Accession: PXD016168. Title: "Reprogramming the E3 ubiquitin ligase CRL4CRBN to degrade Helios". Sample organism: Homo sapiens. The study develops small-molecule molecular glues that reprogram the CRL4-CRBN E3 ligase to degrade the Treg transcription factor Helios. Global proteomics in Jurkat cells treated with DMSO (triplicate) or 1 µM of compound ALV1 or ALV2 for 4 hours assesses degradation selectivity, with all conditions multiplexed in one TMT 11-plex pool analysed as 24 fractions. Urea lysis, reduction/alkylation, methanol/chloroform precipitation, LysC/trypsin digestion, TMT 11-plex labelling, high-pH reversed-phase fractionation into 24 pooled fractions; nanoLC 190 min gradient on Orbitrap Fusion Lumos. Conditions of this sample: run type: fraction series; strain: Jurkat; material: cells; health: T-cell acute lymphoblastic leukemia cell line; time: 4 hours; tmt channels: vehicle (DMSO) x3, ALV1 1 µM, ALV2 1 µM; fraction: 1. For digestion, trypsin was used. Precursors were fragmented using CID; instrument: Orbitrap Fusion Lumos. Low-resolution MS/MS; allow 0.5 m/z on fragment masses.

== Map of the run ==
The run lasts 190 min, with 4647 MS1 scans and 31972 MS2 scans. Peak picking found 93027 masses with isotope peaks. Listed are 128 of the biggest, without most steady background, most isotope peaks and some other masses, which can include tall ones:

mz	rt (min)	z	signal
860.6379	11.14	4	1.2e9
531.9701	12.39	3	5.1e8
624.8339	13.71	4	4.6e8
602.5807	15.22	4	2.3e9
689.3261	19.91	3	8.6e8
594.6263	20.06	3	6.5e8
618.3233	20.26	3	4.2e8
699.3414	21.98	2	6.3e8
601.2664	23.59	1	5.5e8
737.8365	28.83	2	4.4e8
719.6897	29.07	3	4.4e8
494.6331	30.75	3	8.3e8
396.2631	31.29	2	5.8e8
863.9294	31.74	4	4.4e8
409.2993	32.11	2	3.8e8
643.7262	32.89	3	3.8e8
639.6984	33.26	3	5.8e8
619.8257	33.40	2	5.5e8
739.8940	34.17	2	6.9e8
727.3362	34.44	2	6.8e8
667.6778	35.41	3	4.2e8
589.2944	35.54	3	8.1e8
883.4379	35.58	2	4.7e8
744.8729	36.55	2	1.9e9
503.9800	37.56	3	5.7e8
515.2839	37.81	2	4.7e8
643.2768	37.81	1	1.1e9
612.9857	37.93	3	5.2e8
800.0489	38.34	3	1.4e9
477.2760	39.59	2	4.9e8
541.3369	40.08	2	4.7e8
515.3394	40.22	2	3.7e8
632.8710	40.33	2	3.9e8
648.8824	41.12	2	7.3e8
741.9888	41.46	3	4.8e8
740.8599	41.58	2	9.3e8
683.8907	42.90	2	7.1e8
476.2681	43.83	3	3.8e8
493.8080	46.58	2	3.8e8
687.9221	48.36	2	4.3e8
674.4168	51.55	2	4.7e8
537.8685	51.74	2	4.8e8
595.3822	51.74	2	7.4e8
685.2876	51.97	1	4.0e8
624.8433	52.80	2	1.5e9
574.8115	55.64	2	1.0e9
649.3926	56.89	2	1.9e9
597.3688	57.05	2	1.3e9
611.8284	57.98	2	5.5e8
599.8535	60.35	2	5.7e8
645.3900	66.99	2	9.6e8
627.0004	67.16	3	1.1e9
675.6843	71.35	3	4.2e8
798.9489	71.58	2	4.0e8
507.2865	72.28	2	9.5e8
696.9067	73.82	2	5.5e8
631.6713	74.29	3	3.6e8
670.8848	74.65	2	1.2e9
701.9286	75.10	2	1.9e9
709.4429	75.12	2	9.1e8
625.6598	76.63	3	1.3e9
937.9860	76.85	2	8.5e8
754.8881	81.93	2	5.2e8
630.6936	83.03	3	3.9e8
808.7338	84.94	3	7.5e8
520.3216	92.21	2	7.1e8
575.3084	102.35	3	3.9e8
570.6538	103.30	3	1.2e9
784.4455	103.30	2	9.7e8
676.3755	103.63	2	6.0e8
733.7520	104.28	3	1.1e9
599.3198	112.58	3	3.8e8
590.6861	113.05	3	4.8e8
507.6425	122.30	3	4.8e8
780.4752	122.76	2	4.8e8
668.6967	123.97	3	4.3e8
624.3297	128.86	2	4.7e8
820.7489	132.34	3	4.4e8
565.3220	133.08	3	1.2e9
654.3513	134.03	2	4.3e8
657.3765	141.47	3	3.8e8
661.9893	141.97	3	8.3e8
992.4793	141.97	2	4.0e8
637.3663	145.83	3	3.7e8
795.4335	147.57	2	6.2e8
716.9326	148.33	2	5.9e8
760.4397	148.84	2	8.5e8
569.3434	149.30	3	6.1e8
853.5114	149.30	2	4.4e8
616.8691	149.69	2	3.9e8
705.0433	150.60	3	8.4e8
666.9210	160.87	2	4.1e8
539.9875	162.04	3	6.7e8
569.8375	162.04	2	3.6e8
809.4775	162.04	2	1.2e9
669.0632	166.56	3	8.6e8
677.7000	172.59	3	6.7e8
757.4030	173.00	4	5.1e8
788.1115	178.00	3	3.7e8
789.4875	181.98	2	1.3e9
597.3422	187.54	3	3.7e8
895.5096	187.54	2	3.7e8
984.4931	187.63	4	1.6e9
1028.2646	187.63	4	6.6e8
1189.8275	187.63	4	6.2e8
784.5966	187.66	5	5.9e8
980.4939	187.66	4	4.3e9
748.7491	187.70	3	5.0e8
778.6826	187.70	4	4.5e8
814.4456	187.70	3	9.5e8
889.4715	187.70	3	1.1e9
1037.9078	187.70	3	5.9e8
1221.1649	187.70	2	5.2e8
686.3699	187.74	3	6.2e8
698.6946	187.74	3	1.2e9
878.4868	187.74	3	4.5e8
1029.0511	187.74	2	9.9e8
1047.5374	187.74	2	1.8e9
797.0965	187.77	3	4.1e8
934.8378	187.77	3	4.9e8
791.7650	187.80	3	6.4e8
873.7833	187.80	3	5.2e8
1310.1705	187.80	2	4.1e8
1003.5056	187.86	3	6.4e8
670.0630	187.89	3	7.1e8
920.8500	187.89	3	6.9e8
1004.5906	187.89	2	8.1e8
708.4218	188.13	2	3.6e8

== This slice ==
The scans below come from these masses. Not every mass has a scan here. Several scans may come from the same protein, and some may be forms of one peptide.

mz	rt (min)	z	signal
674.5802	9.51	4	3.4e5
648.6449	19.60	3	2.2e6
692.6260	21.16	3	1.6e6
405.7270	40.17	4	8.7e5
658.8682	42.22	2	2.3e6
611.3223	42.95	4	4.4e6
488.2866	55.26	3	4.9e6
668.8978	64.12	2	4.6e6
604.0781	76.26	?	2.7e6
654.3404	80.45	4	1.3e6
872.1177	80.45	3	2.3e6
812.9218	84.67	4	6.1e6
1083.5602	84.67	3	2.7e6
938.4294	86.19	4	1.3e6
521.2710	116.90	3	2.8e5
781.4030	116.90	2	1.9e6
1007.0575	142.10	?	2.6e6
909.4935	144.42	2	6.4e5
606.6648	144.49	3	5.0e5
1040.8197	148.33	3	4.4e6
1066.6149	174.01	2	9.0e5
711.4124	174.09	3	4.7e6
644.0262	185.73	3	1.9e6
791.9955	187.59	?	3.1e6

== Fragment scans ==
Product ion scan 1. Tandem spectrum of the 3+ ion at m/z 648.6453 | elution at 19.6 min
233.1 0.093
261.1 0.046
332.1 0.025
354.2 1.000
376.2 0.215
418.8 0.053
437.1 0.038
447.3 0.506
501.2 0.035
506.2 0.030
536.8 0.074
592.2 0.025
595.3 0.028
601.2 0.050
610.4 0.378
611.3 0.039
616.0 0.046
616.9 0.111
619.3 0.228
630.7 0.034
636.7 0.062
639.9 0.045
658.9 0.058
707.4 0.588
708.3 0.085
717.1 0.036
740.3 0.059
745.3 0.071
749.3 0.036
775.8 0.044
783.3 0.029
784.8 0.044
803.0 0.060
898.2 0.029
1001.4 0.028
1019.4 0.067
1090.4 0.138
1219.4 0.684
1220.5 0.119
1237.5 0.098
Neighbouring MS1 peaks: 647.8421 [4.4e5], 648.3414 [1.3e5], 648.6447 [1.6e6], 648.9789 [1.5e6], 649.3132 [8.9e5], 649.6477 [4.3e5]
Sequence: EPLDGDGHESAEPYAK[TMT6plex]
Reliability: 0.99
Also possible: -
Matched peaks:
376.2,y1 +K[TMT6plex]
447.3,y2 +A
610.4,y3 +Y
707.4,y4 +P
354.2,y4++
418.8,y5++ +E
630.7,y9++
717.1,y11++ +DG
745.3,y12++ +G
803.0,y13++ +D
1237.5,b12
619.3,b12++
749.3,b14++ +PY
784.8,b15++ +A
437.1,b4-H2O
1019.4,b10-H2O
1090.4,b11-H2O
1219.4,b12-H2O
658.9,b13-H2O++
740.3,b14-H2O++
775.8,b15-H2O++
611.3,y3 M+1
708.3,y4 M+1
1220.5,b12-H2O M+1

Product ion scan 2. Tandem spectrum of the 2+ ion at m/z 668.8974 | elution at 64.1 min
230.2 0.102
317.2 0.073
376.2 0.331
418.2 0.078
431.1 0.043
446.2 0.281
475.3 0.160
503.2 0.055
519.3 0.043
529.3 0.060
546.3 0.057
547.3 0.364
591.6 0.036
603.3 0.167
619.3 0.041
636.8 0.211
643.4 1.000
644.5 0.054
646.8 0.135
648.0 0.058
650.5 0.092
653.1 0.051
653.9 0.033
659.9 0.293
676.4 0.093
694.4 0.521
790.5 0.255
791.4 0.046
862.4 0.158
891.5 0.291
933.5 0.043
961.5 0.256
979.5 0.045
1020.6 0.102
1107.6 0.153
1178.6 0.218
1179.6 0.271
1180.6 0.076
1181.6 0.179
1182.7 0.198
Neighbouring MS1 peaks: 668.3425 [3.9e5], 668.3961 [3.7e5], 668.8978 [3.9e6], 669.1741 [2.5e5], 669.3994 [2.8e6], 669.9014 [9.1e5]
Sequence: [TMT6plex]-SETFPAVK[TMT6plex]
Reliability: 0.99
Also possible: -
Matched peaks:
376.2,y1 +K[TMT6plex]
475.3,y2 +V
546.3,y3 +A
643.4,y4 +P
790.5,y5 +F
891.5,y6 +T
1020.6,y7 +E
317.2,b1 +[TMT6plex]-S
446.2,b2 +E
547.3,b3 +T
694.4,b4 +F
791.4,b5 +P
862.4,b6 +A
961.5,b7 +V
529.3,b3-H2O
676.4,b4-H2O
418.2,a2
519.3,a3
933.5,a7
659.9,prec-H2O++
644.5,y4 M+1

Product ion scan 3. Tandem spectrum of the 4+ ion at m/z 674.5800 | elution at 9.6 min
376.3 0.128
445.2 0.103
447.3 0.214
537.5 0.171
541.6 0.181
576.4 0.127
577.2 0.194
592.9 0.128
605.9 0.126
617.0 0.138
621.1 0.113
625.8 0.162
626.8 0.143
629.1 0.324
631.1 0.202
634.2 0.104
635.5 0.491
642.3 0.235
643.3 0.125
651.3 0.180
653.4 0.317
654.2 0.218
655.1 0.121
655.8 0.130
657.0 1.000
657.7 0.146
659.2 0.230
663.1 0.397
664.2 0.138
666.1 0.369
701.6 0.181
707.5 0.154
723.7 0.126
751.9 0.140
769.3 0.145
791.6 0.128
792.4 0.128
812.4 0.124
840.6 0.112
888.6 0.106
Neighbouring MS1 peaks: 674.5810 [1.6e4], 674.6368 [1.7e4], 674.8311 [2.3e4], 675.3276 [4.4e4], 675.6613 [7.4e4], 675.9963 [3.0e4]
Sequence: [TMT6plex]-SASPEVSEGHENQHGQESEAK[TMT6plex]
Reliability: 0.99
Also possible: -
Matched peaks:
376.3,y1 +K[TMT6plex]
576.4,y3 +EA
663.1,y4 +S
792.4,y5 +E
840.6,y13++
605.9,b10++
791.6,b13++ +ENQ
888.6,b15++ +HG
635.5,b16+++ +Q
447.3,y2 or a3
664.2,y4 M+1

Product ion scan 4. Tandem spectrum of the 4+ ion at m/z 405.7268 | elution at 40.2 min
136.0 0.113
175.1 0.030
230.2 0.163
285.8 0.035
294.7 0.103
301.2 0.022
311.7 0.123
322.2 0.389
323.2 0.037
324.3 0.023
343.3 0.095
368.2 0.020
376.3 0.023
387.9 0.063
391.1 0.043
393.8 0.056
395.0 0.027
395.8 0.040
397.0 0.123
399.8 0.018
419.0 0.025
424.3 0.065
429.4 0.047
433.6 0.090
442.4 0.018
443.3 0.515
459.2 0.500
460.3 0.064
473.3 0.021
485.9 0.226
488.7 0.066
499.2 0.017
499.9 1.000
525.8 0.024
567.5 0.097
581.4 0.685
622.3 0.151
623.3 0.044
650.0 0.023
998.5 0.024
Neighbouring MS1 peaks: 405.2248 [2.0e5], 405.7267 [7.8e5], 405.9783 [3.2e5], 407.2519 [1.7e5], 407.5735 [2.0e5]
Sequence: [TMT6plex]-AIRDEAIYHFR
Reliability: 0.99
Also possible: -
Matched peaks:
175.1,y1 +R
322.2,y2 +F
459.2,y3 +H
230.2,y3++
622.3,y4 +Y
311.7,y4++
368.2,y5++ +I
525.8,y8++ +DEA
301.2,b1 +[TMT6plex]-A
285.8,b3++ +IR
343.3,b4++ +D
443.3,b6++ +EA
998.5,b7 +I
499.9,b7++
581.4,b8++ +Y
650.0,b9++ +H
433.6,b9+++
397.0,y9-H2O+++
136.0,Y immonium
460.3,y3 M+1
623.3,y4 M+1

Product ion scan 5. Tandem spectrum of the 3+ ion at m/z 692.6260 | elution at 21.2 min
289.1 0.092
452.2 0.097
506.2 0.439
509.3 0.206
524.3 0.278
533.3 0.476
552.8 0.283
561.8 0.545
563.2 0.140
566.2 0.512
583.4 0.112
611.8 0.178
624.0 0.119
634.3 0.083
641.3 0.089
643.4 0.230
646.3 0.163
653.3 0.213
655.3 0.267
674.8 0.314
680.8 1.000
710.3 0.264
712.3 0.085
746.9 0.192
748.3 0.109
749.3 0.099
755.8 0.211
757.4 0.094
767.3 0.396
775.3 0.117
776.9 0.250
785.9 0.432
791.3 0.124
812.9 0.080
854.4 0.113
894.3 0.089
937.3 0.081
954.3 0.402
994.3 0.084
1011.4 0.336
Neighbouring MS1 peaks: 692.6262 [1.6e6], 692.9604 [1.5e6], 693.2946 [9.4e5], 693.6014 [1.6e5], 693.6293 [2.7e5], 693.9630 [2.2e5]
Sequence: unknown

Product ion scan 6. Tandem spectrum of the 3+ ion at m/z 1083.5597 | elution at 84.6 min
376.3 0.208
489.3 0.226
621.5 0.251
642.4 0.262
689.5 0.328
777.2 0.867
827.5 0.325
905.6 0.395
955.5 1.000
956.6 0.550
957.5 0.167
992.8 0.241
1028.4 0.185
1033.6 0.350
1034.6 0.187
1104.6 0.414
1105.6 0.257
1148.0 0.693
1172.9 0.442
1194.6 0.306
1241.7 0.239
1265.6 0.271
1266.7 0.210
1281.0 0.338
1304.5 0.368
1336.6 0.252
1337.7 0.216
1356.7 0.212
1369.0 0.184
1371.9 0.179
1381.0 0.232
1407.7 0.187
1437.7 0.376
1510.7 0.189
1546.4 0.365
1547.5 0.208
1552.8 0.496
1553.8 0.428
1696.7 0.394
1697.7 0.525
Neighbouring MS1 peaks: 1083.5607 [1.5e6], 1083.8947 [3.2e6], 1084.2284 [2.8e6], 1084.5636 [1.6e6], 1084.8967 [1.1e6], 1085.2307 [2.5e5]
Sequence: [TMT6plex]-PSVEGQQPAAAAAC[Carbamidomethyl]EPVDHAQSESILK[TMT6plex]
Reliability: 0.99
Also possible: -
Matched peaks:
376.3,y1 +K[TMT6plex]
489.3,y2 +L
689.5,y4 +SI
905.6,y6 +SE
1033.6,y7 +Q
1104.6,y8 +A
1241.7,y9 +H
621.5,y9++
1356.7,y10 +D
1552.8,y12 +PV
777.2,y12++
992.8,y16++
1028.4,y17++ +A
1148.0,y20++ +PAA
1304.5,y23++ +GQQ
1369.0,y24++ +E
642.4,b4
827.5,b6 +GQ
955.5,b7 +Q
1194.6,b10 +PAA
1265.6,b11 +A
1336.6,b12 +A
1407.7,b13 +A
1696.7,b15 +C[Carbamidomethyl]E
1172.9,b21++
1281.0,b23++ +SE
1381.0,b25++ +SI
1371.9,b25-H2O++
956.6,b7 M+1
1034.6,y7 M+1
1105.6,y8 M+1
1266.7,b11 M+1
1337.7,b12 M+1
1553.8,y12 M+1

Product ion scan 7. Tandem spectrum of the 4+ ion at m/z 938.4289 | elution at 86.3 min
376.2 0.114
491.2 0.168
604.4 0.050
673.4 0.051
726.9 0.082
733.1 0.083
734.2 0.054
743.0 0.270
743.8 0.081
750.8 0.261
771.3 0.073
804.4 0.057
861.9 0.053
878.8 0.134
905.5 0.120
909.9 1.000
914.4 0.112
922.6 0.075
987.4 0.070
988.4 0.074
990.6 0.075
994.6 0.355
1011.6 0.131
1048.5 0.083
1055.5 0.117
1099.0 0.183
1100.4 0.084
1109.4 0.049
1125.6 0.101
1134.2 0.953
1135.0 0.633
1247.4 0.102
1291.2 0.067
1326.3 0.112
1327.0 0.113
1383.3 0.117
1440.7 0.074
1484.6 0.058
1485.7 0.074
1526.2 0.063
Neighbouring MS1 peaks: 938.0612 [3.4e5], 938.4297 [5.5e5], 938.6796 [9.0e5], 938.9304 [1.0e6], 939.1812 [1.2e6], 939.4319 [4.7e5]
Sequence: [TMT6plex]-GARPPAAGPGGDEDEDEEDTAPESALDTS[Phospho]LDK[TMT6plex]
Reliability: 0.75
Also possible: [TMT6plex]-GARPPAAGPGGDEDEDEEDTAPESALDT[Phospho]SLDK[TMT6plex], probability 0.10; something unlisted, probability 0.15
Too few site-determining ions to place the modification firmly.
Matched peaks, assuming the first:
376.2,y1 +K[TMT6plex]
491.2,y2 +D
604.4,y3 +L
771.3,y4 +S[Phospho]
987.4,y6 +DT
1100.4,y7 +L
1484.6,y11
743.0,y11++
990.6,b18++
1099.0,b20++ +DT
1134.2,b21++ +A
1247.4,b23++ +PE
1326.3,b25++ +SA
673.4,y4-H3PO4
914.4,prec-H3PO4++++

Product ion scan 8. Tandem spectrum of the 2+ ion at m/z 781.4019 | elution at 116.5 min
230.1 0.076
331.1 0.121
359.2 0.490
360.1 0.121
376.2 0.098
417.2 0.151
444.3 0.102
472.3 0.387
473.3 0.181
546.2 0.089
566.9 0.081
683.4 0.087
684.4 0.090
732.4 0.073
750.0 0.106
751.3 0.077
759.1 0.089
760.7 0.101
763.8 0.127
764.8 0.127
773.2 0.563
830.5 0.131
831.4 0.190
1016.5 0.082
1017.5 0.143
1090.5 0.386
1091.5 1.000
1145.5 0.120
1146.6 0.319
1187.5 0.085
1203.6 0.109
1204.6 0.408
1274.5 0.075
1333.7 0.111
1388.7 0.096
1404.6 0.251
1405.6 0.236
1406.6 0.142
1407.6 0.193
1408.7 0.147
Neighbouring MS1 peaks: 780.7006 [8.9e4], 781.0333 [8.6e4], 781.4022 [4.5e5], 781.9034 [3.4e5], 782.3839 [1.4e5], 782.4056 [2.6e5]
Sequence: [TMT6plex]-ELPNFWEQNR
Reliability: 0.99
Also possible: -
Matched peaks:
417.2,y3 +QNR
546.2,y4 +E
732.4,y5 +W
1090.5,y8 +PNF
1203.6,y9 +L
359.2,b1 +[TMT6plex]-E
472.3,b2 +L
683.4,b4 +PN
830.5,b5 +F
1016.5,b6 +W
1145.5,b7 +E
331.1,a1
444.3,a2
773.2,prec-NH3++
360.1,b1 M+1

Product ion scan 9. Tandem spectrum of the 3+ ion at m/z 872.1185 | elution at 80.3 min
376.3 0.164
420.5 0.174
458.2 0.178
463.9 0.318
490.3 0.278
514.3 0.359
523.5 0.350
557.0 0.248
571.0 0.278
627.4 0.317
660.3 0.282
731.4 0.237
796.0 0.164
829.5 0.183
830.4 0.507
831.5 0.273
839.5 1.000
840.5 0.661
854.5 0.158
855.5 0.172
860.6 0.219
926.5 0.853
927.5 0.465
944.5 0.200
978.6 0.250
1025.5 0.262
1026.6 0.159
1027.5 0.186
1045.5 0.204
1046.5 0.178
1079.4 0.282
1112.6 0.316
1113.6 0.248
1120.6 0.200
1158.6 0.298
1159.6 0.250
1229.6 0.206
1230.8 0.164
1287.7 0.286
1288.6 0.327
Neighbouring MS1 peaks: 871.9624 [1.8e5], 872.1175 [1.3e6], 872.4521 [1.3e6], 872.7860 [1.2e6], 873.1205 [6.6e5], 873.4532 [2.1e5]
Sequence: [TMT6plex]-LDSDAVNTIESQSVSPDHNK[TMT6plex]
Reliability: 0.99
Also possible: -
Matched peaks:
376.3,y1 +K[TMT6plex]
490.3,y2 +N
627.4,y3 +H
839.5,y5 +PD
420.5,y5++
926.5,y6 +S
463.9,y6++
1025.5,y7 +V
1112.6,y8 +S
557.0,y8++
1079.4,y18++
458.2,b2 +[TMT6plex]-LD
660.3,b4 +SD
731.4,b5 +A
830.4,b6 +V
944.5,b7 +N
1045.5,b8 +T
523.5,b8++
1158.6,b9 +I
1287.7,b10 +E
1027.5,b8-H2O
831.5,b6 M+1
840.5,y5 M+1
927.5,y6 M+1
1026.6,y7 M+1
1113.6,y8 M+1
1159.6,b9 M+1

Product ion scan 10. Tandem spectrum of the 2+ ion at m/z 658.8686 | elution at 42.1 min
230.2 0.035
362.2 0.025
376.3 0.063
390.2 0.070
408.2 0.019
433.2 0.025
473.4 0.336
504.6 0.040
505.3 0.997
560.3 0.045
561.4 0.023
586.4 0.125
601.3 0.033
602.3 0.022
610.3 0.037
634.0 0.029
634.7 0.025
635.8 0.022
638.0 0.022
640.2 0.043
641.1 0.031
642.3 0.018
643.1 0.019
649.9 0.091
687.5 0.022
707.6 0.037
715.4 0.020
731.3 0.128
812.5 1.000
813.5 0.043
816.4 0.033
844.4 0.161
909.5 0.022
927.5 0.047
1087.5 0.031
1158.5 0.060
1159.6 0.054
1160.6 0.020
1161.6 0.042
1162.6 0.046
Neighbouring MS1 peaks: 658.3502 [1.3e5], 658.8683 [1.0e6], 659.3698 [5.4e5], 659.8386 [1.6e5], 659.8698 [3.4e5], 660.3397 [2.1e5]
Sequence: [TMT6plex]-C[Carbamidomethyl]DPELPK[TMT6plex]
Reliability: 0.99
Also possible: -
Matched peaks:
376.3,y1 +K[TMT6plex]
473.4,y2 +P
586.4,y3 +L
715.4,y4 +E
812.5,y5 +P
927.5,y6 +D
390.2,b1 +[TMT6plex]-C[Carbamidomethyl]
505.3,b2 +D
602.3,b3 +P
731.3,b4 +E
844.4,b5 +L
909.5,y6-H2O
362.2,a1
816.4,a5
649.9,prec-H2O++
813.5,y5 M+1

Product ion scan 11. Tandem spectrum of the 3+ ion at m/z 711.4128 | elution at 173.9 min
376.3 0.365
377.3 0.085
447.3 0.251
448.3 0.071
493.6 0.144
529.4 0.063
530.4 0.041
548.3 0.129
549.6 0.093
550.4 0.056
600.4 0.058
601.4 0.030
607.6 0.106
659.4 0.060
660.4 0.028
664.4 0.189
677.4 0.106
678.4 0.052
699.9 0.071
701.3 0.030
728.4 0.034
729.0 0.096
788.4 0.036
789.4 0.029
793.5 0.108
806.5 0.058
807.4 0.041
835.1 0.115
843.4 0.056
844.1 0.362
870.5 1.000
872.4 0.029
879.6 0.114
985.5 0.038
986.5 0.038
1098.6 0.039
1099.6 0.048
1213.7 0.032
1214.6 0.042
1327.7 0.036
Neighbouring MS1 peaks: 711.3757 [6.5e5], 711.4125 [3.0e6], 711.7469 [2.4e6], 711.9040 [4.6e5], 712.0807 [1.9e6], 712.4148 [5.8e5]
Sequence: [TMT6plex]-SLVATGNLLDLEETAK[TMT6plex]
Reliability: 0.99
Also possible: -
Matched peaks:
376.3,y1 +K[TMT6plex]
447.3,y2 +A
548.3,y3 +T
677.4,y4 +E
806.5,y5 +E
529.4,b3 +[TMT6plex]-SLV
600.4,b4 +A
701.3,b5 +T
872.4,b7 +GN
985.5,b8 +L
493.6,b8++
1098.6,b9 +L
1213.7,b10 +D
607.6,b10++
664.4,b11++ +L
728.4,b12++ +E
659.4,y4-H2O
788.4,y5-H2O
870.5,b15-H2O++
377.3,y1 M+1
448.3,y2 M+1
601.4,b4 M+1
678.4,y4 M+1

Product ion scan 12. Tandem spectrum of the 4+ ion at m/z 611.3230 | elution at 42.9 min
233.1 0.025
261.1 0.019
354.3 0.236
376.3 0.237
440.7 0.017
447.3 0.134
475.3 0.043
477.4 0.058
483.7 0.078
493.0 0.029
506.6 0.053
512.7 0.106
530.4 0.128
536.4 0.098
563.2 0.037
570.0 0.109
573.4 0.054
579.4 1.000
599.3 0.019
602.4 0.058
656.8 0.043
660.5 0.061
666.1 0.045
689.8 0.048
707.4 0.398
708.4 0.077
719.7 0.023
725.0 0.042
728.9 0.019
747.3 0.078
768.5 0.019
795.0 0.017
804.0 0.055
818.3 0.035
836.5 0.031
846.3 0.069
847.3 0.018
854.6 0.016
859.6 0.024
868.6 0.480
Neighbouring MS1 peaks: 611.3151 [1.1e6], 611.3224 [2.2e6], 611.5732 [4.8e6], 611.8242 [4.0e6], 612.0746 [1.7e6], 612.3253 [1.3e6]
Compared with scan 1, this peptide measures about 498.35 Da heavier. Shared peaks include scan 1's y1, y2 and y4. Moved by the same mass, divided by the ion's charge: scan 1's b12++ to 868.6 (b14++ here).
Sequence: [TMT6plex]-LREPLDGDGHESAEPYAK[TMT6plex]
Reliability: 0.99
Also possible: -
Matched peaks:
376.3,y1 +K[TMT6plex]
447.3,y2 +A
707.4,y4 +PY
836.5,y5 +E
477.4,b6++
563.2,b8++ +GD
660.5,b10++ +GH
725.0,b11++ +E
512.7,b12+++ +S
804.0,b13++ +A
536.4,b13+++
868.6,b14++ +E
579.4,b14+++
354.3,y4++ or b4-H2O++

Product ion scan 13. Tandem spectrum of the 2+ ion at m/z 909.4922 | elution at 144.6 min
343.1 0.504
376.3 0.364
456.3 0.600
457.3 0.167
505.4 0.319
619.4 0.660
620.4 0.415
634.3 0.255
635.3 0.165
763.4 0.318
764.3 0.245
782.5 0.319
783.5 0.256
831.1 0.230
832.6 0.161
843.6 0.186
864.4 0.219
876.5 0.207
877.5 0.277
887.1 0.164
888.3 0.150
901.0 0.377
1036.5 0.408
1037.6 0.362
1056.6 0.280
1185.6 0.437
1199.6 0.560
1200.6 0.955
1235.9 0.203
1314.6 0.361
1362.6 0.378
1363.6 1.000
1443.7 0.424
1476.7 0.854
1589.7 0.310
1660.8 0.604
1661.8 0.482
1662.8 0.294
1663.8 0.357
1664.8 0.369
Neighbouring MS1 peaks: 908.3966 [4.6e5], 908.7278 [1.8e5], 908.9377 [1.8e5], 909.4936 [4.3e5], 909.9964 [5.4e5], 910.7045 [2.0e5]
Sequence: [TMT6plex]-LLYYC[Carbamidomethyl]IEEEK[TMT6plex]
Reliability: 0.99
Also possible: -
Matched peaks:
376.3,y1 +K[TMT6plex]
505.4,y2 +E
634.3,y3 +E
763.4,y4 +E
876.5,y5 +I
1036.5,y6 +C[Carbamidomethyl]
1199.6,y7 +Y
1362.6,y8 +Y
343.1,b1 +[TMT6plex]-L
456.3,b2 +L
619.4,b3 +Y
782.5,b4 +Y
457.3,b2 M+1

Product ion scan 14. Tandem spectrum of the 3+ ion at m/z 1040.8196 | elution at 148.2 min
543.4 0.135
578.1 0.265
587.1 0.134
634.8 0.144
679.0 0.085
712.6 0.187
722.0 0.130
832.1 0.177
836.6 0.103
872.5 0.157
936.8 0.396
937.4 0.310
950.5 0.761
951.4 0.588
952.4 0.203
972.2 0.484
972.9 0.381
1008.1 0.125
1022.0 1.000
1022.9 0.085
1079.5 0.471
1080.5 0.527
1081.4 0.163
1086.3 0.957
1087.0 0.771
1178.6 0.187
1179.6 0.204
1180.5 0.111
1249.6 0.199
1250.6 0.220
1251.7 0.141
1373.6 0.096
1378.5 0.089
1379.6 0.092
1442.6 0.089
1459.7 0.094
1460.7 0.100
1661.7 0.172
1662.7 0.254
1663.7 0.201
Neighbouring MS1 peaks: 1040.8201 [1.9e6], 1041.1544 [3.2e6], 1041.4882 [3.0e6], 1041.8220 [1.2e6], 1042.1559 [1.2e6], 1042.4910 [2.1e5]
Sequence: [TMT6plex]-EHNSMWASLSSPDAEAVEPDFSSIER
Reliability: 0.90
Also possible: -
Matched peaks:
950.5,y8
1079.5,y9 +E
1178.6,y10 +V
1249.6,y11 +A
1378.5,y12 +E
1661.7,y15 +PDA
543.4,b7++
587.1,b8++ +S
1459.7,b11 +LSS
836.6,b13++ +PD
936.8,b15++ +AE
972.2,b16++ +A
1086.3,b18++ +VE
1442.6,b11-NH3
951.4,y8 M+1
1379.6,y12 M+1
1460.7,b11 M+1

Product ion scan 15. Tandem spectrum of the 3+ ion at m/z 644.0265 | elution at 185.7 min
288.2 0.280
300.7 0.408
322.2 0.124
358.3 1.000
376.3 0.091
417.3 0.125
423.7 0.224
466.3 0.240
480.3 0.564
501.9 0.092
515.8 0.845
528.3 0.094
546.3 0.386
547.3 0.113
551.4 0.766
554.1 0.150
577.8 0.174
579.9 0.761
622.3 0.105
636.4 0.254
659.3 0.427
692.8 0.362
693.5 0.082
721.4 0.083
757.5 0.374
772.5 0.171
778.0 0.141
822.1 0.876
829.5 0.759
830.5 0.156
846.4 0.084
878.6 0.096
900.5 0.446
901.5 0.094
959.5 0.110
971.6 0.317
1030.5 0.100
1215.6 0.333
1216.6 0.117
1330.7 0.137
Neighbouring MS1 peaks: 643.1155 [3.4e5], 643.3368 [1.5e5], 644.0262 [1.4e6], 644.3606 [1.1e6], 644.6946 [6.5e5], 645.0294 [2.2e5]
Sequence: [TMT6plex]-RVDDMLAAGLLEELR
Reliability: 0.99
Also possible: -
Matched peaks:
288.2,y2 +LR
417.3,y3 +E
546.3,y4 +E
659.3,y5 +L
772.5,y6 +L
829.5,y7 +G
900.5,y8 +A
971.6,y9 +A
1215.6,y11 +ML
1330.7,y12 +D
300.7,b3++ +[TMT6plex]-RVD
846.4,b5 +DM
423.7,b5++
959.5,b6 +L
480.3,b6++
1030.5,b7 +A
515.8,b7++
551.4,b8++ +A
579.9,b9++ +G
636.4,b10++ +L
692.8,b11++ +L
757.5,b12++ +E
822.1,b13++ +E
878.6,b14++ +L
528.3,y4-H2O
358.3,a1
547.3,y4 M+1
830.5,y7 M+1
901.5,y8 M+1
1216.6,y11 M+1

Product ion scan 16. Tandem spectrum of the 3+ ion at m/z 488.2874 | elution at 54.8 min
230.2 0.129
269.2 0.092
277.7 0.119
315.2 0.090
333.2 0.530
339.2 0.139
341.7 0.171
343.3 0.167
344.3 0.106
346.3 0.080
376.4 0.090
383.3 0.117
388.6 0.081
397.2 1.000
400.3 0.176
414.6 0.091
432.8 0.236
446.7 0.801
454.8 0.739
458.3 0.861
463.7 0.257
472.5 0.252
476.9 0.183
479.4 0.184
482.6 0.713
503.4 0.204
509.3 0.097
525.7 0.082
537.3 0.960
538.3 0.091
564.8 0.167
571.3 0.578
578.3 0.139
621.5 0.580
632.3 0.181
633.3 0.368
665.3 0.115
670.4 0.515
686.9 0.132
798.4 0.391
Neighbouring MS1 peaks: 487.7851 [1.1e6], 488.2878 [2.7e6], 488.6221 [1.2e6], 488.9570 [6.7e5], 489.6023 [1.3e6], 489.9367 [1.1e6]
Sequence: [TMT6plex]-VAHQQVLPWR
Reliability: 0.99
Also possible: -
Matched peaks:
458.3,y3 +PWR
571.3,y4 +L
670.4,y5 +V
798.4,y6 +Q
463.7,y7++ +Q
537.3,b3 +[TMT6plex]-VAH
269.2,b3++
665.3,b4 +Q
333.2,b4++
397.2,b5++ +Q
446.7,b6++ +V
503.4,b7++ +L
509.3,a3
482.6,prec-H2O+++
538.3,b3 M+1

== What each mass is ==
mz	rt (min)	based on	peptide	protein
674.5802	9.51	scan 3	[TMT6plex]-SASPEVSEGHENQHGQESEAK[TMT6plex]	RNASEH1
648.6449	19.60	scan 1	EPLDGDGHESAEPYAK[TMT6plex]	RNASEH1
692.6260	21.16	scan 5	unlabelled	-
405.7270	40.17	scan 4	[TMT6plex]-AIRDEAIYHFR	NDUFAF1
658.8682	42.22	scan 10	[TMT6plex]-C[Carbamidomethyl]DPELPK[TMT6plex]	AP4B1
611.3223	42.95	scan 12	[TMT6plex]-LREPLDGDGHESAEPYAK[TMT6plex]	RNASEH1
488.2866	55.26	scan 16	[TMT6plex]-VAHQQVLPWR	AP4B1
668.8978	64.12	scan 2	[TMT6plex]-SETFPAVK[TMT6plex]	AP4B1
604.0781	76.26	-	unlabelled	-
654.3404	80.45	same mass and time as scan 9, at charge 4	[TMT6plex]-LDSDAVNTIESQSVSPDHNK[TMT6plex]	TRIT1
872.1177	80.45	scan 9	[TMT6plex]-LDSDAVNTIESQSVSPDHNK[TMT6plex]	TRIT1
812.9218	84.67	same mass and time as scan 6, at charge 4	[TMT6plex]-PSVEGQQPAAAAAC[Carbamidomethyl]EPVDHAQSESILK[TMT6plex]	INF2
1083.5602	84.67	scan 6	[TMT6plex]-PSVEGQQPAAAAAC[Carbamidomethyl]EPVDHAQSESILK[TMT6plex]	INF2
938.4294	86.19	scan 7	[TMT6plex]-GARPPAAGPGGDEDEDEEDTAPESALDTS[Phospho]LDK[TMT6plex] (site uncertain)	INF2
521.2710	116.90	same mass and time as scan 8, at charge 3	[TMT6plex]-ELPNFWEQNR	CPD
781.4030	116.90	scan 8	[TMT6plex]-ELPNFWEQNR	CPD
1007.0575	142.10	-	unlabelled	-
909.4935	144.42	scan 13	[TMT6plex]-LLYYC[Carbamidomethyl]IEEEK[TMT6plex]	AP4B1
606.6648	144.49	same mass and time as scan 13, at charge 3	[TMT6plex]-LLYYC[Carbamidomethyl]IEEEK[TMT6plex]	AP4B1
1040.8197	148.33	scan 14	[TMT6plex]-EHNSMWASLSSPDAEAVEPDFSSIER	INF2
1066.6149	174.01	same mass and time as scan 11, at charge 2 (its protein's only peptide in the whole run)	[TMT6plex]-SLVATGNLLDLEETAK[TMT6plex]	LDLRAP1 (rests on one peptide)
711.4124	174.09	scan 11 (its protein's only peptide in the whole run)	[TMT6plex]-SLVATGNLLDLEETAK[TMT6plex]	LDLRAP1 (rests on one peptide)
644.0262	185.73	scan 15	[TMT6plex]-RVDDMLAAGLLEELR	TRIT1
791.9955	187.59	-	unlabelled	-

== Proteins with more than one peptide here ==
- Scans 1, 3 and 12: 3 peptides of Ribonuclease H1 (RNASEH1, O60930). These scans cover residues 74-94 and 99-116 of its 286 residues.
- Scans 2, 10, 13 and 16: 4 peptides of AP-4 complex subunit beta-1 (AP4B1, Q9Y6B7). These scans cover residues 466-473, 498-507, 584-590 and 640-649 of its 739 residues.
- Scans 6, 7 and 14: 3 peptides of Inverted formin-2 (INF2, Q27J81). These scans cover residues 381-407, 579-604 and 1160-1191 of its 1249 residues.
- Scans 9 and 15: 2 peptides of tRNA dimethylallyltransferase (TRIT1, Q9H3H1). These scans cover residues 243-257 and 429-448 of its 467 residues.